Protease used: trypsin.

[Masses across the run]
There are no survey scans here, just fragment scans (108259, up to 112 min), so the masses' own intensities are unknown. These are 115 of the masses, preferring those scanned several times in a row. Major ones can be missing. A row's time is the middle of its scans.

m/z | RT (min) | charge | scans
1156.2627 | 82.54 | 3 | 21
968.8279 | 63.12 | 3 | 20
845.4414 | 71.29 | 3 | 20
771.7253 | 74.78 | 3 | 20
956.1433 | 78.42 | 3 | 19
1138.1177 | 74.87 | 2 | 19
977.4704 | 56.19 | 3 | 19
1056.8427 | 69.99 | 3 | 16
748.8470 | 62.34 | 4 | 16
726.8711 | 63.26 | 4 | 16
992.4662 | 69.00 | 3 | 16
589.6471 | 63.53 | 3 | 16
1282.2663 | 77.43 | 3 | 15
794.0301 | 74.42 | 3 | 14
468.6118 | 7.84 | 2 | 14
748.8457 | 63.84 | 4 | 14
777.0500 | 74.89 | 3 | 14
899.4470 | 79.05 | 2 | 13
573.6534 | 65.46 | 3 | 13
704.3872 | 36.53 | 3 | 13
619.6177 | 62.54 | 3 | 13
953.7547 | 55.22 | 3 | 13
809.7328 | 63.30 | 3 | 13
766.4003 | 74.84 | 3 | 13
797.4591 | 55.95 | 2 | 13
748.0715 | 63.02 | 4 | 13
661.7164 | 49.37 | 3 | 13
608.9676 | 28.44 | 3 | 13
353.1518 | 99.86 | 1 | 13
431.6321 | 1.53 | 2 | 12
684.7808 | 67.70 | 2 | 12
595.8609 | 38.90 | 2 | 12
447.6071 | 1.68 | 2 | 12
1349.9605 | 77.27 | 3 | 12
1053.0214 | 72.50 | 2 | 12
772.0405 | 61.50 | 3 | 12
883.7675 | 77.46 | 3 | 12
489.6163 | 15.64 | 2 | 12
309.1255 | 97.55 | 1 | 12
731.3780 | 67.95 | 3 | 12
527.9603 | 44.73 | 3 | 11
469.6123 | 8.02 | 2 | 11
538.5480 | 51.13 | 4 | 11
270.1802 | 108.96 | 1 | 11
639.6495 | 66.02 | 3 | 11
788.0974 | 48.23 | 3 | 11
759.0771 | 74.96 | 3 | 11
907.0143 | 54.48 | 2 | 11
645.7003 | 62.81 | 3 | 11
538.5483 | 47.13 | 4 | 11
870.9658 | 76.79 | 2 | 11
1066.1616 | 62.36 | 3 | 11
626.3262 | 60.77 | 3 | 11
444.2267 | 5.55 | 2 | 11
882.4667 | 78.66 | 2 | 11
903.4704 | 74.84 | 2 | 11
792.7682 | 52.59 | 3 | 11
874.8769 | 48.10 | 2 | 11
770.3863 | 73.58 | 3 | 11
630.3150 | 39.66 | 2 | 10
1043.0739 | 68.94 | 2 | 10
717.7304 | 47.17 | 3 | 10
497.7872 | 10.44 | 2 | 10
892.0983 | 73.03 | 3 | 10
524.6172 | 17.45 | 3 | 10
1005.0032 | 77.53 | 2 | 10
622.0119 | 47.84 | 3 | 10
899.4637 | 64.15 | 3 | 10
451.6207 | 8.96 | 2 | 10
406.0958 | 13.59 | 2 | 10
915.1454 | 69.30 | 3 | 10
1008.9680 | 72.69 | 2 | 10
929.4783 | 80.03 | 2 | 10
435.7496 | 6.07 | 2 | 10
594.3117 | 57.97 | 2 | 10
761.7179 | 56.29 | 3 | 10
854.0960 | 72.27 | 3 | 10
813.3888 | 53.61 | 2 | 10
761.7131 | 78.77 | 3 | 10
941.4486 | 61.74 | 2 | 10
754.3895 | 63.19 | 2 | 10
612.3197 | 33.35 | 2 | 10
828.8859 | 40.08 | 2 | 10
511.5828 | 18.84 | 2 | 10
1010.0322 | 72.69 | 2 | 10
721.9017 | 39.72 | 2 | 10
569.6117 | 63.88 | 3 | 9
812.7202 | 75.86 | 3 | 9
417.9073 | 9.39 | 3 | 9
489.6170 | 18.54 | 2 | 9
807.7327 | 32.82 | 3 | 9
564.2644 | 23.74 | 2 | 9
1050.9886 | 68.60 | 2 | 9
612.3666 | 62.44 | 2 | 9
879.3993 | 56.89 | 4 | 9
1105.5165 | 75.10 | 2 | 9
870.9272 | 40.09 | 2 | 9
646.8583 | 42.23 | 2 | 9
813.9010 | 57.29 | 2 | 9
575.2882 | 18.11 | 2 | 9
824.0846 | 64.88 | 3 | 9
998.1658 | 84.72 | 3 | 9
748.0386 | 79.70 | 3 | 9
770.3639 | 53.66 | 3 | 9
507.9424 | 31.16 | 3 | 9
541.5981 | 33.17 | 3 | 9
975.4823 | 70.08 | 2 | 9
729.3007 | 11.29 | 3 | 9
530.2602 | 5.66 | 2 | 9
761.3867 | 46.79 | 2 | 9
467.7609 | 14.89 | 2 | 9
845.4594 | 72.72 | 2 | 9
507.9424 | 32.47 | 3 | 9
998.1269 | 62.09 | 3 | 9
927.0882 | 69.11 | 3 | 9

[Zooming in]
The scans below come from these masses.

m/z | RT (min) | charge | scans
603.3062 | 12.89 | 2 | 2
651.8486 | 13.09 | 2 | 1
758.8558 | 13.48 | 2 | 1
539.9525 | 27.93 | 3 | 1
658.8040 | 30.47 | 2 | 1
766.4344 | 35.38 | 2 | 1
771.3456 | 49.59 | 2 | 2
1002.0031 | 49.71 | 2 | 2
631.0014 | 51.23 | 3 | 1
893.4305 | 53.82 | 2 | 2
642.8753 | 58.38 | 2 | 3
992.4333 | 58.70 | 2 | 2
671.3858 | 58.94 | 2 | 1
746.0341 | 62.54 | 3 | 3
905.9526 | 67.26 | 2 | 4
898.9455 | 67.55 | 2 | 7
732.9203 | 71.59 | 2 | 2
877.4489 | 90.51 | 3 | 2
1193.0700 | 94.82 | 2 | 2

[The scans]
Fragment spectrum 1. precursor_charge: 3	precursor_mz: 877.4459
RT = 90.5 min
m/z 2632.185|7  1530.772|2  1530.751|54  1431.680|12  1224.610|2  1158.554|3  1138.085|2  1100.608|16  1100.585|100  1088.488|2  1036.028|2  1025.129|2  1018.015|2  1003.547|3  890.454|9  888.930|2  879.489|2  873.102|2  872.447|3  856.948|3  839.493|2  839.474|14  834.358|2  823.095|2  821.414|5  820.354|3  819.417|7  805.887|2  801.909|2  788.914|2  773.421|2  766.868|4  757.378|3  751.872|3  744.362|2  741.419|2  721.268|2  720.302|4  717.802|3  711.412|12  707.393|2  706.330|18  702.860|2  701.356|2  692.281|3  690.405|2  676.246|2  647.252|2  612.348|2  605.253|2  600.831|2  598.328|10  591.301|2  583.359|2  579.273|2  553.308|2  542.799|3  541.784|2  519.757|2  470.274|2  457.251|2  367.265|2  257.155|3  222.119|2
Possible peptides:
* WAVQLLQSEFDNVPLALDTTNQK [0.90]
Fragment ions:
m/z 2632.185|7 [?]  1530.772|2 [?]  1530.751|54 [b13]  1431.680|12 [b12]  1224.610|2 [?]  1158.554|3 [?]  1138.085|2 [?]  1100.608|16 [?]  1100.585|100 [y10]  1088.488|2 [?]  1036.028|2 [?]  1025.129|2 [?]  1018.015|2 [?]  1003.547|3 [y9]  890.454|9 [y8]  888.930|2 [?]  879.489|2 [?]  873.102|2 [?]  872.447|3 [y8-H2O]  856.948|3 [?]  839.493|2 [?]  839.474|14 [b7]  834.358|2 [?]  823.095|2 [?]  821.414|5 [?]  820.354|3 [?]  819.417|7 [y7]  805.887|2 [?]  801.909|2 [?]  788.914|2 [?]  773.421|2 [?]  766.868|4 [?]  757.378|3 [?]  751.872|3 [?]  744.362|2 [?]  741.419|2 [?]  721.268|2 [?]  720.302|4 [?]  717.802|3 [?]  711.412|12 [b6]  707.393|2 [?]  706.330|18 [y6]  702.860|2 [?]  701.356|2 [?]  692.281|3 [?]  690.405|2 [?]  676.246|2 [?]  647.252|2 [?]  612.348|2 [?]  605.253|2 [?]  600.831|2 [?]  598.328|10 [b5]  591.301|2 [y5]  583.359|2 [?]  579.273|2 [?]  553.308|2 [?]  542.799|3 [?]  541.784|2 [y10-H2O²⁺]  519.757|2 [?]  470.274|2 [?]  457.251|2 [?]  367.265|2 [?]  257.155|3 [?]  222.119|2 [?]

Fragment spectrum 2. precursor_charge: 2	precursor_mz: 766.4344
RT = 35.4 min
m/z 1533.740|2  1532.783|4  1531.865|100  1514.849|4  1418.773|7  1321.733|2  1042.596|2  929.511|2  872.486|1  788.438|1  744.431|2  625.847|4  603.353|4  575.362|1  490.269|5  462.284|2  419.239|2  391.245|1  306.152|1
Possible peptides:
* INELLTSTGLAPFR [0.45]
* FDKVLEDISPKLK [0.05]
The evidence is split between these peptides.
Fragment ions (first sequence):
m/z 1533.740|2 [?]  1532.783|4 [?]  1531.865|100 [p]  1514.849|4 [?]  1418.773|7 [y13]  1321.733|2 [?]  1042.596|2 [b10]  929.511|2 [b9]  872.486|1 [b8]  788.438|1 [?]  744.431|2 [?]  625.847|4 [?]  603.353|4 [y5]  575.362|1 [?]  490.269|5 [y4]  462.284|2 [?]  419.239|2 [y3]  391.245|1 [?]  306.152|1 [?]

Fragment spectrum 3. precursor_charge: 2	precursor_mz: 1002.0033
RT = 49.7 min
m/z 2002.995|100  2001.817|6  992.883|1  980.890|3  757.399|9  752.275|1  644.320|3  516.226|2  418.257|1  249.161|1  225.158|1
Possible peptides: unknown

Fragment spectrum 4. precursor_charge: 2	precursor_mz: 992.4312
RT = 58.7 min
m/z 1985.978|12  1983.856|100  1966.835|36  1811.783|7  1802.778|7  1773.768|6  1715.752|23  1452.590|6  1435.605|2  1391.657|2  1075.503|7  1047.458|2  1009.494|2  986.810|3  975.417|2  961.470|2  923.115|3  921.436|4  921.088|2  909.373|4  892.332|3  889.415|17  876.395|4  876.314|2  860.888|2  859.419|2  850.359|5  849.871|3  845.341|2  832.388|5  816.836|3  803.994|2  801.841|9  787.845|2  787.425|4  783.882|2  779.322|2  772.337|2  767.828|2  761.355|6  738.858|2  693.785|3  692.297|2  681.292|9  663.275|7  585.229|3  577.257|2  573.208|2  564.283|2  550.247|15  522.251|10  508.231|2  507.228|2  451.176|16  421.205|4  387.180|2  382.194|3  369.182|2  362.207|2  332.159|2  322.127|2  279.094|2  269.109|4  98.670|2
Possible peptides:
* TAYDVMNNWGANHGAISY [0.99]
Fragment ions:
m/z 1985.978|12 [?]  1983.856|100 [p]  1966.835|36 [?]  1811.783|7 [y16]  1802.778|7 [b17]  1773.768|6 [?]  1715.752|23 [b16]  1452.590|6 [?]  1435.605|2 [?]  1391.657|2 [?]  1075.503|7 [y10]  1047.458|2 [?]  1009.494|2 [?]  986.810|3 [?]  975.417|2 [?]  961.470|2 [?]  923.115|3 [?]  921.436|4 [?]  921.088|2 [?]  909.373|4 [b8]  892.332|3 [?]  889.415|17 [y9]  876.395|4 [?]  876.314|2 [?]  860.888|2 [?]  859.419|2 [?]  850.359|5 [?]  849.871|3 [b16-NH3²⁺]  845.341|2 [?]  832.388|5 [y8]  816.836|3 [?]  803.994|2 [?]  801.841|9 [b15²⁺]  787.845|2 [?]  787.425|4 [?]  783.882|2 [?]  779.322|2 [?]  772.337|2 [?]  767.828|2 [?]  761.355|6 [y7]  738.858|2 [?]  693.785|3 [?]  692.297|2 [?]  681.292|9 [b6]  663.275|7 [b6-H2O]  585.229|3 [?]  577.257|2 [?]  573.208|2 [?]  564.283|2 [?]  550.247|15 [b5]  522.251|10 [a5]  508.231|2 [?]  507.228|2 [?]  451.176|16 [b4]  421.205|4 [?]  387.180|2 [?]  382.194|3 [y3]  369.182|2 [?]  362.207|2 [?]  332.159|2 [?]  322.127|2 [?]  279.094|2 [?]  269.109|4 [y2]  98.670|2 [?]

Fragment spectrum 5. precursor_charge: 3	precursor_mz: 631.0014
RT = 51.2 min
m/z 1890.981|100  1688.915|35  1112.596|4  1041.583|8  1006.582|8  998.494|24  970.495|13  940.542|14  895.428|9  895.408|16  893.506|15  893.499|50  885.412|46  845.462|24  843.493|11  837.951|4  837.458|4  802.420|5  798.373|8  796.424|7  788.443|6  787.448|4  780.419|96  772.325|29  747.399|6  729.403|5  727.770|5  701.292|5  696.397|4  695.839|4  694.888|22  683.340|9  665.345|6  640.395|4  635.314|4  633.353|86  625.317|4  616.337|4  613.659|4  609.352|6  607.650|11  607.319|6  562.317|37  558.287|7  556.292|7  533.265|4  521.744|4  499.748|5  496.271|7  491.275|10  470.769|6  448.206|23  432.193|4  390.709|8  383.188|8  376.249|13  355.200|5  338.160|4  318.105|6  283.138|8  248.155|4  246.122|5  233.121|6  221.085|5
Possible peptides:
* AMDGKPGDLLLFAADKTK [0.99]
Fragment ions:
m/z 1890.981|100 [p]  1688.915|35 [y16]  1112.596|4 [?]  1041.583|8 [?]  1006.582|8 [y9]  998.494|24 [b10]  970.495|13 [a10]  940.542|14 [?]  895.428|9 [?]  895.408|16 [?]  893.506|15 [y8]  893.499|50 [?]  885.412|46 [b9]  845.462|24 [?]  843.493|11 [?]  837.951|4 [?]  837.458|4 [?]  802.420|5 [?]  798.373|8 [?]  796.424|7 [?]  788.443|6 [?]  787.448|4 [y15²⁺]  780.419|96 [y7]  772.325|29 [b8]  747.399|6 [?]  729.403|5 [?]  727.770|5 [?]  701.292|5 [?]  696.397|4 [?]  695.839|4 [?]  694.888|22 [y13²⁺]  683.340|9 [?]  665.345|6 [b13²⁺]  640.395|4 [?]  635.314|4 [?]  633.353|86 [y6]  625.317|4 [?]  616.337|4 [?]  613.659|4 [?]  609.352|6 [?]  607.650|11 [y17³⁺ 13C]  607.319|6 [y17³⁺]  562.317|37 [y5]  558.287|7 [?]  556.292|7 [b11²⁺]  533.265|4 [?]  521.744|4 [?]  499.748|5 [b10²⁺]  496.271|7 [internal-PGDLL]  491.275|10 [y4]  470.769|6 [?]  448.206|23 [?]  432.193|4 [?]  390.709|8 [y7²⁺]  383.188|8 [internal-PGDL]  376.249|13 [y3]  355.200|5 [?]  338.160|4 [?]  318.105|6 [b3]  283.138|8 [?]  248.155|4 [?]  246.122|5 [?]  233.121|6 [?]  221.085|5 [?]

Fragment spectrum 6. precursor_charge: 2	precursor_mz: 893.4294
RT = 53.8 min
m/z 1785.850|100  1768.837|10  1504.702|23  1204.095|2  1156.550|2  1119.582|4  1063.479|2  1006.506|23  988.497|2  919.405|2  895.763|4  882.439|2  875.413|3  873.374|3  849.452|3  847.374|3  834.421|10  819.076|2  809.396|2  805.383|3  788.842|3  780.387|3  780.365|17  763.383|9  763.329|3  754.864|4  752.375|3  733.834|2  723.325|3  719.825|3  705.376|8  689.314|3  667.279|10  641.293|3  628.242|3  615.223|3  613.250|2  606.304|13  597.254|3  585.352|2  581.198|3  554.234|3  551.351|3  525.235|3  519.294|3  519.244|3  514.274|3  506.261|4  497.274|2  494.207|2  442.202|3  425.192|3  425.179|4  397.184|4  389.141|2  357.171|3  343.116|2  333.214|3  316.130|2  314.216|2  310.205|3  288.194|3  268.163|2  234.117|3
Possible peptides:
* FNYQNITAEVSADSVK [0.90]
Fragment ions:
m/z 1785.850|100 [p]  1768.837|10 [?]  1504.702|23 [?]  1204.095|2 [?]  1156.550|2 [?]  1119.582|4 [y11]  1063.479|2 [b9-H2O]  1006.506|23 [y10]  988.497|2 [y10-H2O]  919.405|2 [?]  895.763|4 [?]  882.439|2 [?]  875.413|3 [?]  873.374|3 [?]  849.452|3 [?]  847.374|3 [?]  834.421|10 [y8]  819.076|2 [?]  809.396|2 [?]  805.383|3 [?]  788.842|3 [?]  780.387|3 [?]  780.365|17 [b6]  763.383|9 [?]  763.329|3 [b6-NH3]  754.864|4 [?]  752.375|3 [a6]  733.834|2 [?]  723.325|3 [?]  719.825|3 [?]  705.376|8 [y7]  689.314|3 [?]  667.279|10 [b5]  641.293|3 [?]  628.242|3 [?]  615.223|3 [?]  613.250|2 [?]  606.304|13 [y6]  597.254|3 [?]  585.352|2 [?]  581.198|3 [?]  554.234|3 [?]  551.351|3 [?]  525.235|3 [?]  519.294|3 [?]  519.244|3 [?]  514.274|3 [?]  506.261|4 [?]  497.274|2 [?]  494.207|2 [?]  442.202|3 [?]  425.192|3 [?]  425.179|4 [b3]  397.184|4 [a3]  389.141|2 [?]  357.171|3 [?]  343.116|2 [?]  333.214|3 [y3]  316.130|2 [?]  314.216|2 [?]  310.205|3 [?]  288.194|3 [?]  268.163|2 [?]  234.117|3 [?]

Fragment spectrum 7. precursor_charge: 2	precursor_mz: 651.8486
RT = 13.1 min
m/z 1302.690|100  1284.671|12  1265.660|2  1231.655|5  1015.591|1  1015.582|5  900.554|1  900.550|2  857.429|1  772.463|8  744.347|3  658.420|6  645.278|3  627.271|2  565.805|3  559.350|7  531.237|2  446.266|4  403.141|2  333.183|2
Possible peptides:
* ATDDKNVILSAR [0.99]
Fragment ions:
m/z 1302.690|100 [p]  1284.671|12 [?]  1265.660|2 [?]  1231.655|5 [y11]  1015.591|1 [y9]  1015.582|5 [?]  900.554|1 [y8]  900.550|2 [?]  857.429|1 [b8]  772.463|8 [y7]  744.347|3 [b7]  658.420|6 [y6]  645.278|3 [b6]  627.271|2 [b6-H2O]  565.805|3 [y10²⁺]  559.350|7 [y5]  531.237|2 [b5]  446.266|4 [y4]  403.141|2 [b4]  333.183|2 [y3]

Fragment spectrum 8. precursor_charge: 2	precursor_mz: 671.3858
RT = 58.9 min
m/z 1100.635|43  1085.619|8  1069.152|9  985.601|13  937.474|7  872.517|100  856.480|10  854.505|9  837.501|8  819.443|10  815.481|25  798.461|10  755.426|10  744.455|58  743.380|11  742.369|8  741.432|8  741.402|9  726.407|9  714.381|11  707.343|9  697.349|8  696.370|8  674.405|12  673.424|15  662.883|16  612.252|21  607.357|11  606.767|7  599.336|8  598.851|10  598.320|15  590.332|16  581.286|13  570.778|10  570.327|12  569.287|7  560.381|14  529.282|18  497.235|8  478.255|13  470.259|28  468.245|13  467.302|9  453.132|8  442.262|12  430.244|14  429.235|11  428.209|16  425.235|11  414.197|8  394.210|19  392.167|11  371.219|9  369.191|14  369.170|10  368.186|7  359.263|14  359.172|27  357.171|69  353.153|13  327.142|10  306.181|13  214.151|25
Possible peptides:
* [+57.0215]-AIDLGAANSLLVK [0.90]
Fragment ions:
m/z 1100.635|43 [y11]  1085.619|8 [?]  1069.152|9 [?]  985.601|13 [y10]  937.474|7 [?]  872.517|100 [y9]  856.480|10 [?]  854.505|9 [y9-H2O]  837.501|8 [?]  819.443|10 [?]  815.481|25 [?]  798.461|10 [y8-NH3]  755.426|10 [?]  744.455|58 [y7]  743.380|11 [?]  742.369|8 [?]  741.432|8 [?]  741.402|9 [?]  726.407|9 [?]  714.381|11 [?]  707.343|9 [?]  697.349|8 [?]  696.370|8 [?]  674.405|12 [?]  673.424|15 [y6]  662.883|16 [p-NH3²⁺]  612.252|21 [?]  607.357|11 [y12²⁺]  606.767|7 [?]  599.336|8 [?]  598.851|10 [y12-NH3²⁺]  598.320|15 [b6]  590.332|16 [?]  581.286|13 [?]  570.778|10 [?]  570.327|12 [a6]  569.287|7 [?]  560.381|14 [?]  529.282|18 [?]  497.235|8 [?]  478.255|13 [?]  470.259|28 [b4]  468.245|13 [?]  467.302|9 [?]  453.132|8 [?]  442.262|12 [a4]  430.244|14 [?]  429.235|11 [?]  428.209|16 [?]  425.235|11 [?]  414.197|8 [?]  394.210|19 [?]  392.167|11 [?]  371.219|9 [?]  369.191|14 [?]  369.170|10 [?]  368.186|7 [?]  359.263|14 [y3]  359.172|27 [?]  357.171|69 [b3]  353.153|13 [?]  327.142|10 [?]  306.181|13 [?]  214.151|25 [a2]

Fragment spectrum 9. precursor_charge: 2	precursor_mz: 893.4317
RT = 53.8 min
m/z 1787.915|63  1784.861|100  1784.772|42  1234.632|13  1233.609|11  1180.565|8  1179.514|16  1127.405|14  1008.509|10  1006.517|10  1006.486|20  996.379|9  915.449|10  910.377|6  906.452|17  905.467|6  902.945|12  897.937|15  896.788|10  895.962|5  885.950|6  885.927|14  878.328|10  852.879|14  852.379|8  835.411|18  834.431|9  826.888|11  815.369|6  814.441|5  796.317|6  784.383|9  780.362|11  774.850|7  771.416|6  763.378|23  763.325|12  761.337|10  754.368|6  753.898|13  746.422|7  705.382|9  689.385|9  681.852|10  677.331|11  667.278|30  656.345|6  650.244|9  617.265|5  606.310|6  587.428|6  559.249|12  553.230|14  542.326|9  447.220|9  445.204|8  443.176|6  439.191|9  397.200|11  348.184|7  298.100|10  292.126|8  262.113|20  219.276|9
Same precursor as scan 6 and at about the same time. The peaks in common include scan 6's b5, b6, y6, y7, y8 and y10.
Possible peptides:
* FNYQNITAEVSADSVK [0.90]
Fragment ions:
m/z 1787.915|63 [?]  1784.861|100 [?]  1784.772|42 [?]  1234.632|13 [?]  1233.609|11 [y12]  1180.565|8 [b10]  1179.514|16 [?]  1127.405|14 [?]  1008.509|10 [?]  1006.517|10 [y10]  1006.486|20 [?]  996.379|9 [?]  915.449|10 [?]  910.377|6 [?]  906.452|17 [?]  905.467|6 [y9]  902.945|12 [?]  897.937|15 [?]  896.788|10 [?]  895.962|5 [?]  885.950|6 [?]  885.927|14 [?]  878.328|10 [?]  852.879|14 [?]  852.379|8 [?]  835.411|18 [?]  834.431|9 [y8]  826.888|11 [?]  815.369|6 [?]  814.441|5 [?]  796.317|6 [?]  784.383|9 [?]  780.362|11 [b6]  774.850|7 [?]  771.416|6 [?]  763.378|23 [?]  763.325|12 [?]  761.337|10 [?]  754.368|6 [y14-NH3²⁺]  753.898|13 [?]  746.422|7 [?]  705.382|9 [y7]  689.385|9 [?]  681.852|10 [?]  677.331|11 [?]  667.278|30 [b5]  656.345|6 [?]  650.244|9 [?]  617.265|5 [?]  606.310|6 [y6]  587.428|6 [?]  559.249|12 [?]  553.230|14 [b4]  542.326|9 [?]  447.220|9 [?]  445.204|8 [?]  443.176|6 [?]  439.191|9 [?]  397.200|11 [?]  348.184|7 [?]  298.100|10 [?]  292.126|8 [?]  262.113|20 [?]  219.276|9 [?]

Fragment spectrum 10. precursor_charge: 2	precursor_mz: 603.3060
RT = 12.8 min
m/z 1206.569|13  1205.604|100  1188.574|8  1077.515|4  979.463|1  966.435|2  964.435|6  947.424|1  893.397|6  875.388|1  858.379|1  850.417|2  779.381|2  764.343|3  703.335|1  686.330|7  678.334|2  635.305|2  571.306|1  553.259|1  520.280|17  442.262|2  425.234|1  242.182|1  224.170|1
Possible peptides:
* KLAEEDPTFR [0.99]
Fragment ions:
m/z 1206.569|13 [?]  1205.604|100 [p]  1188.574|8 [?]  1077.515|4 [y9]  979.463|1 [?]  966.435|2 [?]  964.435|6 [y8]  947.424|1 [y8-NH3]  893.397|6 [y7]  875.388|1 [y7-H2O]  858.379|1 [?]  850.417|2 [?]  779.381|2 [?]  764.343|3 [y6]  703.335|1 [?]  686.330|7 [b6]  678.334|2 [?]  635.305|2 [y5]  571.306|1 [b5]  553.259|1 [?]  520.280|17 [y4]  442.262|2 [b4]  425.234|1 [b4-NH3]  242.182|1 [b2]  224.170|1 [b2-H2O]

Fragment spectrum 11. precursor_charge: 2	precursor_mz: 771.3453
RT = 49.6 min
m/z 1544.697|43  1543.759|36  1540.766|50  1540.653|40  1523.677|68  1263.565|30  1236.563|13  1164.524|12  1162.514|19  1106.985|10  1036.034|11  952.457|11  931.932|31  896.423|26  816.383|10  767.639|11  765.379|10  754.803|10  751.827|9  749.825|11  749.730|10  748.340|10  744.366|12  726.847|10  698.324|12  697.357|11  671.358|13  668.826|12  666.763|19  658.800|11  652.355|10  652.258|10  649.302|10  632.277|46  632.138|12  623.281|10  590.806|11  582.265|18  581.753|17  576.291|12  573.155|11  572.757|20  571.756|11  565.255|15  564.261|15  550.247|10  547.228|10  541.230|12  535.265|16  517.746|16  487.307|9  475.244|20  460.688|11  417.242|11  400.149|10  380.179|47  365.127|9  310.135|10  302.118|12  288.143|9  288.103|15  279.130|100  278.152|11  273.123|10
Possible peptides:
* MRFEPSGDLETPY [0.60]
Fragment ions:
m/z 1544.697|43 [?]  1543.759|36 [?]  1540.766|50 [?]  1540.653|40 [?]  1523.677|68 [?]  1263.565|30 [b11]  1236.563|13 [y11-H2O]  1164.524|12 [?]  1162.514|19 [b10]  1106.985|10 [?]  1036.034|11 [?]  952.457|11 [?]  931.932|31 [?]  896.423|26 [?]  816.383|10 [?]  767.639|11 [?]  765.379|10 [?]  754.803|10 [?]  751.827|9 [?]  749.825|11 [?]  749.730|10 [?]  748.340|10 [b6]  744.366|12 [?]  726.847|10 [?]  698.324|12 [?]  697.357|11 [?]  671.358|13 [?]  668.826|12 [?]  666.763|19 [?]  658.800|11 [?]  652.355|10 [?]  652.258|10 [?]  649.302|10 [?]  632.277|46 [b11²⁺]  632.138|12 [?]  623.281|10 [b11-H2O²⁺]  590.806|11 [?]  582.265|18 [?]  581.753|17 [b10²⁺]  576.291|12 [?]  573.155|11 [?]  572.757|20 [b10-H2O²⁺]  571.756|11 [?]  565.255|15 [?]  564.261|15 [b4]  550.247|10 [?]  547.228|10 [b4-NH3]  541.230|12 [?]  535.265|16 [?]  517.746|16 [?]  487.307|9 [?]  475.244|20 [?]  460.688|11 [b8²⁺]  417.242|11 [?]  400.149|10 [?]  380.179|47 [y3]  365.127|9 [?]  310.135|10 [?]  302.118|12 [?]  288.143|9 [b2]  288.103|15 [?]  279.130|100 [y2]  278.152|11 [?]  273.123|10 [?]

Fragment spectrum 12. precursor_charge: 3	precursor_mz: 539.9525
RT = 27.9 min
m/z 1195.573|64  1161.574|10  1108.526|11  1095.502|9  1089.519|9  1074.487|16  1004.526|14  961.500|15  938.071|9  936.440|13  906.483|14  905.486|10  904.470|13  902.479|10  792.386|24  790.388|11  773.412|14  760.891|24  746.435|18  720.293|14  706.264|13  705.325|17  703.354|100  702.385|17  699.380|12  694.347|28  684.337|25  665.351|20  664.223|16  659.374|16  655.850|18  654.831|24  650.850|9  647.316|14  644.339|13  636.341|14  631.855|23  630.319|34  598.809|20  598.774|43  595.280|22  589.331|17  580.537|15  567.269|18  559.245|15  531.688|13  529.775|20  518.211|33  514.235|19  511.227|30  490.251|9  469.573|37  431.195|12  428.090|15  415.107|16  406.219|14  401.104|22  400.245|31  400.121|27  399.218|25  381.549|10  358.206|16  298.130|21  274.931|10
Possible peptides:
* VIPISEKFHDYAAK [0.95]
Fragment ions:
m/z 1195.573|64 [y10]  1161.574|10 [?]  1108.526|11 [y9]  1095.502|9 [?]  1089.519|9 [?]  1074.487|16 [?]  1004.526|14 [?]  961.500|15 [y8-H2O]  938.071|9 [?]  936.440|13 [?]  906.483|14 [?]  905.486|10 [?]  904.470|13 [?]  902.479|10 [?]  792.386|24 [?]  790.388|11 [?]  773.412|14 [?]  760.891|24 [?]  746.435|18 [?]  720.293|14 [?]  706.264|13 [?]  705.325|17 [?]  703.354|100 [y12²⁺]  702.385|17 [?]  699.380|12 [?]  694.347|28 [y12-H2O²⁺]  684.337|25 [?]  665.351|20 [b11²⁺]  664.223|16 [?]  659.374|16 [?]  655.850|18 [?]  654.831|24 [y11²⁺]  650.850|9 [?]  647.316|14 [?]  644.339|13 [?]  636.341|14 [?]  631.855|23 [?]  630.319|34 [?]  598.809|20 [?]  598.774|43 [?]  595.280|22 [?]  589.331|17 [?]  580.537|15 [?]  567.269|18 [y5]  559.245|15 [?]  531.688|13 [?]  529.775|20 [?]  518.211|33 [?]  514.235|19 [?]  511.227|30 [?]  490.251|9 [y8²⁺]  469.573|37 [?]  431.195|12 [?]  428.090|15 [?]  415.107|16 [?]  406.219|14 [?]  401.104|22 [?]  400.245|31 [?]  400.121|27 [?]  399.218|25 [?]  381.549|10 [?]  358.206|16 [?]  298.130|21 [?]  274.931|10 [?]

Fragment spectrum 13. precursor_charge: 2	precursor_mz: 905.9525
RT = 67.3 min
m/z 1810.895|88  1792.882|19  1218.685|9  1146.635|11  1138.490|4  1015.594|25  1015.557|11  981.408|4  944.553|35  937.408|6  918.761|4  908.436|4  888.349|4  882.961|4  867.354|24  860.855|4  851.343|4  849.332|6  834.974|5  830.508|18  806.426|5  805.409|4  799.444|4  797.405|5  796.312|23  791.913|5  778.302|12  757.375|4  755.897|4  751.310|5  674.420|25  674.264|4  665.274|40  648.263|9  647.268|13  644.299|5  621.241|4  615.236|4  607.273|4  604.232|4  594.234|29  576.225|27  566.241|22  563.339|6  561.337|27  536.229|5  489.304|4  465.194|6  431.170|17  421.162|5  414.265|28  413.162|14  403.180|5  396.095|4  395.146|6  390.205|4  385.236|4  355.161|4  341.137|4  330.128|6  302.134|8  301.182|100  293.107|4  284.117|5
Possible peptides: no confident match

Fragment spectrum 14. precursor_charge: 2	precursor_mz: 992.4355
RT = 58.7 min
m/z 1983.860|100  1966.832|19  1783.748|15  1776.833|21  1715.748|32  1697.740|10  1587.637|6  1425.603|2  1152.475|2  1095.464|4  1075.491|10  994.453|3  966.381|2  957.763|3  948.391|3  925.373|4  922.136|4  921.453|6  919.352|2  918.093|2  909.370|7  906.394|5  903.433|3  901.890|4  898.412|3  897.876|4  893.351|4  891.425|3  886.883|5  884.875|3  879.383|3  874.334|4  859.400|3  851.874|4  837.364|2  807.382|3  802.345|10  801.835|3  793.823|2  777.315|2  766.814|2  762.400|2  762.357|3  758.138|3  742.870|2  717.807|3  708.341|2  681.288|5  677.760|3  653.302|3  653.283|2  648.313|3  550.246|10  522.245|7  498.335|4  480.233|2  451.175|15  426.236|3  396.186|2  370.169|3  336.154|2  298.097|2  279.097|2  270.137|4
Same precursor as scan 4 and at about the same time. Shared peaks include scan 4's b4, b5, b6, b8, b15²⁺, b16 and y10.
Possible peptides:
* TAYDVMNNWGANHGAISY [0.99]
Fragment ions:
m/z 1983.860|100 [p]  1966.832|19 [?]  1783.748|15 [?]  1776.833|21 [?]  1715.748|32 [b16]  1697.740|10 [b16-H2O]  1587.637|6 [?]  1425.603|2 [?]  1152.475|2 [b10]  1095.464|4 [b9]  1075.491|10 [y10]  994.453|3 [?]  966.381|2 [?]  957.763|3 [?]  948.391|3 [?]  925.373|4 [?]  922.136|4 [?]  921.453|6 [?]  919.352|2 [?]  918.093|2 [?]  909.370|7 [b8]  906.394|5 [y16²⁺]  903.433|3 [?]  901.890|4 [b17²⁺]  898.412|3 [?]  897.876|4 [y16-NH3²⁺]  893.351|4 [?]  891.425|3 [?]  886.883|5 [?]  884.875|3 [?]  879.383|3 [?]  874.334|4 [?]  859.400|3 [?]  851.874|4 [?]  837.364|2 [?]  807.382|3 [?]  802.345|10 [?]  801.835|3 [b15²⁺]  793.823|2 [?]  777.315|2 [b7-H2O]  766.814|2 [?]  762.400|2 [?]  762.357|3 [?]  758.138|3 [?]  742.870|2 [?]  717.807|3 [y13²⁺]  708.341|2 [?]  681.288|5 [b6]  677.760|3 [?]  653.302|3 [?]  653.283|2 [?]  648.313|3 [?]  550.246|10 [b5]  522.245|7 [?]  498.335|4 [?]  480.233|2 [?]  451.175|15 [b4]  426.236|3 [?]  396.186|2 [?]  370.169|3 [?]  336.154|2 [b3]  298.097|2 [?]  279.097|2 [?]  270.137|4 [?]

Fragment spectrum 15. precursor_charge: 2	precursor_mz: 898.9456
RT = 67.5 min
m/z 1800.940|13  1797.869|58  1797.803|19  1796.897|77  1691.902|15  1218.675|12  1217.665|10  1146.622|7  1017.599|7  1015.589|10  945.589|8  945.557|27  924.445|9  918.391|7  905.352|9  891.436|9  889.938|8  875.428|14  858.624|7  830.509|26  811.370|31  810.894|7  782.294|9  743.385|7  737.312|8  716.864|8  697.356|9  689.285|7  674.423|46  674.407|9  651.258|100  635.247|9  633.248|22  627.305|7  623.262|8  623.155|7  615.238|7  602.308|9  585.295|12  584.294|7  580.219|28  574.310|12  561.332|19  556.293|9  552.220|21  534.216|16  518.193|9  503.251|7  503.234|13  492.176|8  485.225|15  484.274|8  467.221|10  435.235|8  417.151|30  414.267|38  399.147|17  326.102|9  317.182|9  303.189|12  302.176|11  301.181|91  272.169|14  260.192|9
Possible peptides:
* EATDYAMANGVLFLPGK [0.99]
Fragment ions:
m/z 1800.940|13 [?]  1797.869|58 [?]  1797.803|19 [?]  1796.897|77 [?]  1691.902|15 [?]  1218.675|12 [y12 13C]  1217.665|10 [y12]  1146.622|7 [y11]  1017.599|7 [?]  1015.589|10 [y10]  945.589|8 [?]  945.557|27 [?]  924.445|9 [?]  918.391|7 [?]  905.352|9 [?]  891.436|9 [?]  889.938|8 [p-H2O²⁺]  875.428|14 [?]  858.624|7 [?]  830.509|26 [y8]  811.370|31 [?]  810.894|7 [?]  782.294|9 [b7]  743.385|7 [?]  737.312|8 [?]  716.864|8 [?]  697.356|9 [?]  689.285|7 [?]  674.423|46 [y6]  674.407|9 [?]  651.258|100 [b6]  635.247|9 [?]  633.248|22 [b6-H2O]  627.305|7 [?]  623.262|8 [a6]  623.155|7 [?]  615.238|7 [?]  602.308|9 [?]  585.295|12 [?]  584.294|7 [?]  580.219|28 [b5]  574.310|12 [?]  561.332|19 [y5]  556.293|9 [?]  552.220|21 [?]  534.216|16 [?]  518.193|9 [?]  503.251|7 [?]  503.234|13 [?]  492.176|8 [?]  485.225|15 [?]  484.274|8 [?]  467.221|10 [?]  435.235|8 [?]  417.151|30 [b4]  414.267|38 [y4]  399.147|17 [b4-H2O]  326.102|9 [?]  317.182|9 [?]  303.189|12 [?]  302.176|11 [?]  301.181|91 [y3]  272.169|14 [?]  260.192|9 [?]

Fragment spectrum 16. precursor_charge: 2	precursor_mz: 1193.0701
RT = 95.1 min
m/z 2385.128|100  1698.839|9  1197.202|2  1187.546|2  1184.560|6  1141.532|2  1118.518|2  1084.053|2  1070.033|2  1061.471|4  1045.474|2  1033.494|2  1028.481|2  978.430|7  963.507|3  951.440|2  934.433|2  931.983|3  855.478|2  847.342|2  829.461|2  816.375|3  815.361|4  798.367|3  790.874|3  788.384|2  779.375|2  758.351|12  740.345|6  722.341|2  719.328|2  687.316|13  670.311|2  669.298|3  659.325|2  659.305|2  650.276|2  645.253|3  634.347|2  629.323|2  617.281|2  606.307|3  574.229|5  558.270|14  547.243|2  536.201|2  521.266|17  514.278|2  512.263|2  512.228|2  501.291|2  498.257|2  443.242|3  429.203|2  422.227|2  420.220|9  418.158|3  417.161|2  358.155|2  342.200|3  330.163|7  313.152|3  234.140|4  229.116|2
Possible peptides:
* TDILDEAGYTIDDLTDITWSK [0.99]
Fragment ions:
m/z 2385.128|100 [?]  1698.839|9 [?]  1197.202|2 [?]  1187.546|2 [?]  1184.560|6 [p-NH3²⁺]  1141.532|2 [?]  1118.518|2 [?]  1084.053|2 [?]  1070.033|2 [?]  1061.471|4 [b10-H2O]  1045.474|2 [?]  1033.494|2 [?]  1028.481|2 [y18²⁺]  978.430|7 [b9]  963.507|3 [y8]  951.440|2 [?]  934.433|2 [?]  931.983|3 [?]  855.478|2 [?]  847.342|2 [?]  829.461|2 [?]  816.375|3 [?]  815.361|4 [b8]  798.367|3 [?]  790.874|3 [?]  788.384|2 [?]  779.375|2 [?]  758.351|12 [b7]  740.345|6 [b7-H2O]  722.341|2 [?]  719.328|2 [?]  687.316|13 [b6]  670.311|2 [?]  669.298|3 [b6-H2O]  659.325|2 [?]  659.305|2 [?]  650.276|2 [?]  645.253|3 [?]  634.347|2 [y5]  629.323|2 [?]  617.281|2 [?]  606.307|3 [?]  574.229|5 [?]  558.270|14 [b5]  547.243|2 [?]  536.201|2 [?]  521.266|17 [y4]  514.278|2 [?]  512.263|2 [?]  512.228|2 [?]  501.291|2 [?]  498.257|2 [?]  443.242|3 [b4]  429.203|2 [?]  422.227|2 [?]  420.220|9 [y3]  418.158|3 [?]  417.161|2 [?]  358.155|2 [internal-LDE]  342.200|3 [internal-DIL]  330.163|7 [b3]  313.152|3 [?]  234.140|4 [y2]  229.116|2 [?]

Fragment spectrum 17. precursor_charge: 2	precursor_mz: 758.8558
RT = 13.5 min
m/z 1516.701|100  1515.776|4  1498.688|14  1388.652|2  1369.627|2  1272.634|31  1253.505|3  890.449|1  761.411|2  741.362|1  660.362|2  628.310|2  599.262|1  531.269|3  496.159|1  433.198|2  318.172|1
Possible peptides:
* EDPDGIETKVDGNK [0.90]
Fragment ions:
m/z 1516.701|100 [p]  1515.776|4 [?]  1498.688|14 [?]  1388.652|2 [?]  1369.627|2 [?]  1272.634|31 [y12]  1253.505|3 [?]  890.449|1 [y8]  761.411|2 [y7]  741.362|1 [?]  660.362|2 [y6]  628.310|2 [y12-NH3²⁺]  599.262|1 [?]  531.269|3 [?]  496.159|1 [b5-H2O]  433.198|2 [y4]  318.172|1 [y3]

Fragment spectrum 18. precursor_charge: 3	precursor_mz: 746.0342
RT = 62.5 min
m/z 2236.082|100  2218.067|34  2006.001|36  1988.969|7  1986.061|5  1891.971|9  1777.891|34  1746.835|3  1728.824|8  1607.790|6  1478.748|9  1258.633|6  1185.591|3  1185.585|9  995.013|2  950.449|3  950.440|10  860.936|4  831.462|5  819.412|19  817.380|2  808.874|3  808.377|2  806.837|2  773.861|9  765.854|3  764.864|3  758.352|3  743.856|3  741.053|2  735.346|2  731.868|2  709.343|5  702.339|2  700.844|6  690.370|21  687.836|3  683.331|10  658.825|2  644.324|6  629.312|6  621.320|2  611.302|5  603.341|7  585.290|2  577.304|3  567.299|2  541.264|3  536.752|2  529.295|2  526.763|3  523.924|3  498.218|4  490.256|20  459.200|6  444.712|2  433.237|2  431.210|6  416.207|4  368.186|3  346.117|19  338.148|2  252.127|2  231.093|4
Possible peptides:
* TEDLGLELKDATMESLGQASK [0.99]
Fragment ions:
m/z 2236.082|100 [p]  2218.067|34 [?]  2006.001|36 [y19]  1988.969|7 [y19-NH3]  1986.061|5 [?]  1891.971|9 [?]  1777.891|34 [y17]  1746.835|3 [b16]  1728.824|8 [b16-H2O]  1607.790|6 [y15]  1478.748|9 [y14]  1258.633|6 [?]  1185.591|3 [b11]  1185.585|9 [?]  995.013|2 [?]  950.449|3 [y9]  950.440|10 [?]  860.936|4 [y16²⁺]  831.462|5 [?]  819.412|19 [y8]  817.380|2 [b15²⁺]  808.874|3 [b15-NH3²⁺]  808.377|2 [b15-H2O²⁺]  806.837|2 [?]  773.861|9 [b14²⁺]  765.854|3 [?]  764.864|3 [b14-H2O²⁺]  758.352|3 [b7]  743.856|3 [?]  741.053|2 [?]  735.346|2 [?]  731.868|2 [?]  709.343|5 [b13²⁺]  702.339|2 [?]  700.844|6 [?]  690.370|21 [y7]  687.836|3 [?]  683.331|10 [y13²⁺]  658.825|2 [?]  644.324|6 [?]  629.312|6 [b6]  621.320|2 [?]  611.302|5 [b6-H2O]  603.341|7 [y6]  585.290|2 [?]  577.304|3 [?]  567.299|2 [?]  541.264|3 [?]  536.752|2 [?]  529.295|2 [?]  526.763|3 [?]  523.924|3 [?]  498.218|4 [b5-H2O]  490.256|20 [y5]  459.200|6 [b4]  444.712|2 [?]  433.237|2 [y4]  431.210|6 [a4]  416.207|4 [y4-NH3]  368.186|3 [?]  346.117|19 [b3]  338.148|2 [?]  252.127|2 [?]  231.093|4 [b2]

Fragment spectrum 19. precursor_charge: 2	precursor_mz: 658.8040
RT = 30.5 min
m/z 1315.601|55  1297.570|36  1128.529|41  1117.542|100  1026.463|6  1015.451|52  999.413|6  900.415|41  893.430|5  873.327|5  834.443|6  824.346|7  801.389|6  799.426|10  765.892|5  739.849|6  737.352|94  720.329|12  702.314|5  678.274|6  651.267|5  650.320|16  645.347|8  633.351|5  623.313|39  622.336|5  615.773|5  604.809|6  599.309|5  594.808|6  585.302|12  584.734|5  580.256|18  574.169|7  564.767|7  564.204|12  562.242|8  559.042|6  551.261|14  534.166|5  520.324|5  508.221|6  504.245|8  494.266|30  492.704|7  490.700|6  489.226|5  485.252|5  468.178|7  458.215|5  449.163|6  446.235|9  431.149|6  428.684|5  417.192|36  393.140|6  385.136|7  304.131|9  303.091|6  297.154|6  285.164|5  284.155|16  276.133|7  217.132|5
Possible peptides:
* STIDYNEYVGR [0.99]
Fragment ions:
m/z 1315.601|55 [?]  1297.570|36 [?]  1128.529|41 [y9]  1117.542|100 [?]  1026.463|6 [?]  1015.451|52 [y8]  999.413|6 [?]  900.415|41 [y7]  893.430|5 [?]  873.327|5 [?]  834.443|6 [?]  824.346|7 [?]  801.389|6 [?]  799.426|10 [?]  765.892|5 [?]  739.849|6 [?]  737.352|94 [y6]  720.329|12 [y6-NH3]  702.314|5 [?]  678.274|6 [?]  651.267|5 [?]  650.320|16 [?]  645.347|8 [?]  633.351|5 [?]  623.313|39 [y5]  622.336|5 [?]  615.773|5 [?]  604.809|6 [?]  599.309|5 [?]  594.808|6 [?]  585.302|12 [?]  584.734|5 [?]  580.256|18 [b5]  574.169|7 [?]  564.767|7 [y9²⁺]  564.204|12 [?]  562.242|8 [b5-H2O]  559.042|6 [?]  551.261|14 [?]  534.166|5 [?]  520.324|5 [?]  508.221|6 [y8²⁺]  504.245|8 [?]  494.266|30 [y4]  492.704|7 [?]  490.700|6 [?]  489.226|5 [?]  485.252|5 [?]  468.178|7 [?]  458.215|5 [?]  449.163|6 [?]  446.235|9 [?]  431.149|6 [?]  428.684|5 [?]  417.192|36 [b4]  393.140|6 [internal-DYN]  385.136|7 [?]  304.131|9 [?]  303.091|6 [?]  297.154|6 [?]  285.164|5 [?]  284.155|16 [b3-H2O]  276.133|7 [?]  217.132|5 [?]

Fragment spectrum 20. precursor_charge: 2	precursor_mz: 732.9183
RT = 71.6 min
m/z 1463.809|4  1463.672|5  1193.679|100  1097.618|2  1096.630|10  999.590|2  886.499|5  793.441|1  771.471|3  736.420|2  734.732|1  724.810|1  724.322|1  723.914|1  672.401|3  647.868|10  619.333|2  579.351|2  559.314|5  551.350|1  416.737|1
Possible peptides:
* GITPPIDVLPSLSR [0.99]
Fragment ions:
m/z 1463.809|4 [?]  1463.672|5 [?]  1193.679|100 [y11]  1097.618|2 [?]  1096.630|10 [y10]  999.590|2 [y9]  886.499|5 [y8]  793.441|1 [b8]  771.471|3 [y7]  736.420|2 [?]  734.732|1 [?]  724.810|1 [?]  724.322|1 [?]  723.914|1 [p-H2O²⁺]  672.401|3 [y6]  647.868|10 [y12²⁺]  619.333|2 [?]  579.351|2 [b6]  559.314|5 [y5]  551.350|1 [a6]  416.737|1 [?]

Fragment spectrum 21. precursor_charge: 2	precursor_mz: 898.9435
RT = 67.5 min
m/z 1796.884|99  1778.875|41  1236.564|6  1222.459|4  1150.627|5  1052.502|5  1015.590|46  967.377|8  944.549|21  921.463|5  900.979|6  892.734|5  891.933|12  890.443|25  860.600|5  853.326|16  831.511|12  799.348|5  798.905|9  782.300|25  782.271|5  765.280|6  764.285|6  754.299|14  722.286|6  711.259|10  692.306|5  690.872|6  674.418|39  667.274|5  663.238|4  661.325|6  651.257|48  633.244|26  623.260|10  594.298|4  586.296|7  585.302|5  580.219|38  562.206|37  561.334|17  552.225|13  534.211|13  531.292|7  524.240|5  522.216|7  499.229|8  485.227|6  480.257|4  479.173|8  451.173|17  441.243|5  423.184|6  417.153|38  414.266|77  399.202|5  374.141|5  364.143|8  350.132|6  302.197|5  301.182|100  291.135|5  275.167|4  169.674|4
The same precursor as scan 15 and at about the same time. Recurring here: scan 15's b5, b6, b7, y3, y4, y5, y6 and y10.
Possible peptides:
* EATDYAMANGVLFLPGK [0.99]
Fragment ions:
m/z 1796.884|99 [p]  1778.875|41 [?]  1236.564|6 [b12]  1222.459|4 [?]  1150.627|5 [?]  1052.502|5 [?]  1015.590|46 [y10]  967.377|8 [b9]  944.549|21 [y9]  921.463|5 [?]  900.979|6 [?]  892.734|5 [?]  891.933|12 [?]  890.443|25 [p-NH3²⁺]  860.600|5 [?]  853.326|16 [b8]  831.511|12 [?]  799.348|5 [?]  798.905|9 [y15²⁺]  782.300|25 [b7]  782.271|5 [?]  765.280|6 [?]  764.285|6 [b7-H2O]  754.299|14 [a7]  722.286|6 [?]  711.259|10 [?]  692.306|5 [?]  690.872|6 [y13²⁺]  674.418|39 [y6]  667.274|5 [?]  663.238|4 [?]  661.325|6 [?]  651.257|48 [b6]  633.244|26 [b6-H2O]  623.260|10 [a6]  594.298|4 [?]  586.296|7 [?]  585.302|5 [?]  580.219|38 [b5]  562.206|37 [b5-H2O]  561.334|17 [y5]  552.225|13 [a5]  534.211|13 [?]  531.292|7 [?]  524.240|5 [?]  522.216|7 [?]  499.229|8 [?]  485.227|6 [?]  480.257|4 [?]  479.173|8 [?]  451.173|17 [?]  441.243|5 [?]  423.184|6 [?]  417.153|38 [b4]  414.266|77 [y4]  399.202|5 [?]  374.141|5 [?]  364.143|8 [?]  350.132|6 [internal-DYA]  302.197|5 [?]  301.182|100 [y3]  291.135|5 [?]  275.167|4 [?]  169.674|4 [?]

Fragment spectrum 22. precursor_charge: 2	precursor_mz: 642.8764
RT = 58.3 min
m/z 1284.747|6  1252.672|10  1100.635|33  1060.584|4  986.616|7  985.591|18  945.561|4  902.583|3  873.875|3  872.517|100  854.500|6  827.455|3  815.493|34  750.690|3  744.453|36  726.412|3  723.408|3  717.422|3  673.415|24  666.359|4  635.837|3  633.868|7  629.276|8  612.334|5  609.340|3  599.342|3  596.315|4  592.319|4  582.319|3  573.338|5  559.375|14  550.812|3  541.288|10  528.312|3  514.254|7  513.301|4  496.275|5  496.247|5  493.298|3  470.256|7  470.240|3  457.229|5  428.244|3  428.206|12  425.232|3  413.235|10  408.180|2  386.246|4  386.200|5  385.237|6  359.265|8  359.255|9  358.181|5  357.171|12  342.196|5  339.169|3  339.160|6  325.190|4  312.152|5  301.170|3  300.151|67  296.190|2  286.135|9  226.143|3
Compared with scan 8, this peptide measures about 57.02 Da lighter. The peaks in common include scan 8's y3, y6, y7, y9, y10 and y11. Moved by the same mass: scan 8's b3 to 300.151, b4 to 413.235, b6 to 541.288.
Possible peptides:
* AIDLGAANSLLVK [0.99]
Fragment ions:
m/z 1284.747|6 [?]  1252.672|10 [?]  1100.635|33 [y11]  1060.584|4 [?]  986.616|7 [?]  985.591|18 [y10]  945.561|4 [?]  902.583|3 [?]  873.875|3 [?]  872.517|100 [y9]  854.500|6 [y9-H2O]  827.455|3 [?]  815.493|34 [y8]  750.690|3 [?]  744.453|36 [y7]  726.412|3 [?]  723.408|3 [?]  717.422|3 [?]  673.415|24 [y6]  666.359|4 [?]  635.837|3 [?]  633.868|7 [p-H2O²⁺]  629.276|8 [?]  612.334|5 [b7]  609.340|3 [?]  599.342|3 [?]  596.315|4 [?]  592.319|4 [?]  582.319|3 [?]  573.338|5 [?]  559.375|14 [y5]  550.812|3 [y11²⁺]  541.288|10 [b6]  528.312|3 [?]  514.254|7 [?]  513.301|4 [a6]  496.275|5 [?]  496.247|5 [?]  493.298|3 [y10²⁺]  470.256|7 [b5]  470.240|3 [?]  457.229|5 [?]  428.244|3 [y9-NH3²⁺]  428.206|12 [?]  425.232|3 [?]  413.235|10 [b4]  408.180|2 [?]  386.246|4 [?]  386.200|5 [internal-ANSL]  385.237|6 [?]  359.265|8 [y3]  359.255|9 [?]  358.181|5 [?]  357.171|12 [internal-DLGA]  342.196|5 [internal-IDL]  339.169|3 [?]  339.160|6 [?]  325.190|4 [?]  312.152|5 [?]  301.170|3 [?]  300.151|67 [b3]  296.190|2 [?]  286.135|9 [internal-DLG]  226.143|3 [?]

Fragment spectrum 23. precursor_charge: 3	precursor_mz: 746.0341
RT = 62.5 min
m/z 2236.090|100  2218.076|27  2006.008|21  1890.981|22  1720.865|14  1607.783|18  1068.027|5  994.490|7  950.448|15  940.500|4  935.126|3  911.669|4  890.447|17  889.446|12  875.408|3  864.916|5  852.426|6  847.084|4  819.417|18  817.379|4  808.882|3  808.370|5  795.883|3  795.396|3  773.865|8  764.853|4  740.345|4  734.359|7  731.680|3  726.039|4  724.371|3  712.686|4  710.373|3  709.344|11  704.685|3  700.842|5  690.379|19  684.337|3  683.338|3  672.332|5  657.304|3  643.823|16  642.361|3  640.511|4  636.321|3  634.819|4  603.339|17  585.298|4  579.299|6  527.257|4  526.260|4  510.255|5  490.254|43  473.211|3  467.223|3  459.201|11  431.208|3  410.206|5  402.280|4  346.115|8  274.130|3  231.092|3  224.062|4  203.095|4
Same precursor as scan 18 and at about the same time. Shared peaks include scan 18's y5, y6, y7, y8, y9, y13²⁺, y15 and y19.
Possible peptides:
* TEDLGLELKDATMESLGQASK [0.99]
Fragment ions:
m/z 2236.090|100 [p]  2218.076|27 [?]  2006.008|21 [y19]  1890.981|22 [y18]  1720.865|14 [y16]  1607.783|18 [y15]  1068.027|5 [y20²⁺]  994.490|7 [y19-H2O²⁺]  950.448|15 [y9]  940.500|4 [?]  935.126|3 [?]  911.669|4 [?]  890.447|17 [?]  889.446|12 [y17²⁺]  875.408|3 [?]  864.916|5 [b16-H2O²⁺]  852.426|6 [y16-NH3²⁺]  847.084|4 [?]  819.417|18 [y8]  817.379|4 [b15²⁺]  808.882|3 [b15-NH3²⁺]  808.370|5 [b15-H2O²⁺]  795.883|3 [y15-NH3²⁺]  795.396|3 [y15-H2O²⁺]  773.865|8 [b14²⁺]  764.853|4 [b14-H2O²⁺]  740.345|4 [b7-H2O]  734.359|7 [?]  731.680|3 [?]  726.039|4 [?]  724.371|3 [?]  712.686|4 [?]  710.373|3 [?]  709.344|11 [b13²⁺]  704.685|3 [?]  700.842|5 [b13-NH3²⁺]  690.379|19 [y7]  684.337|3 [?]  683.338|3 [y13²⁺]  672.332|5 [?]  657.304|3 [?]  643.823|16 [b12²⁺]  642.361|3 [?]  640.511|4 [?]  636.321|3 [?]  634.819|4 [b12-H2O²⁺]  603.339|17 [y6]  585.298|4 [?]  579.299|6 [?]  527.257|4 [?]  526.260|4 [y10²⁺]  510.255|5 [?]  490.254|43 [y5]  473.211|3 [?]  467.223|3 [y9-NH3²⁺]  459.201|11 [b4]  431.208|3 [a4]  410.206|5 [y8²⁺]  402.280|4 [?]  346.115|8 [b3]  274.130|3 [?]  231.092|3 [b2]  224.062|4 [?]  203.095|4 [?]

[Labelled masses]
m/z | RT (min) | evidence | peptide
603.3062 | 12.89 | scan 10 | KLAEEDPTFR
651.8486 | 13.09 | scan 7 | ATDDKNVILSAR
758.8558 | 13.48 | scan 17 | EDPDGIETKVDGNK
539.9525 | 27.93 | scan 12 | VIPISEKFHDYAAK
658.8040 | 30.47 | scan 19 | STIDYNEYVGR
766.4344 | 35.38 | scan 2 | INELLTSTGLAPFR (only a guess)
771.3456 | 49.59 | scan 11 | MRFEPSGDLETPY (uncertain)
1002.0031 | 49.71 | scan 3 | not assigned
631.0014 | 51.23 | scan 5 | AMDGKPGDLLLFAADKTK
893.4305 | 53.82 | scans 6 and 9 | FNYQNITAEVSADSVK
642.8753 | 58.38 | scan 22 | AIDLGAANSLLVK
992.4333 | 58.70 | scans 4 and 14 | TAYDVMNNWGANHGAISY
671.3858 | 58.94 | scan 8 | [+57.0215]-AIDLGAANSLLVK
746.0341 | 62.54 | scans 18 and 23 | TEDLGLELKDATMESLGQASK
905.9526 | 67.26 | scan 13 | not assigned
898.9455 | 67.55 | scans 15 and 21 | EATDYAMANGVLFLPGK
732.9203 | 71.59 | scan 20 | GITPPIDVLPSLSR
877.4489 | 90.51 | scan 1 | WAVQLLQSEFDNVPLALDTTNQK
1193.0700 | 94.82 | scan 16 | TDILDEAGYTIDDLTDITWSK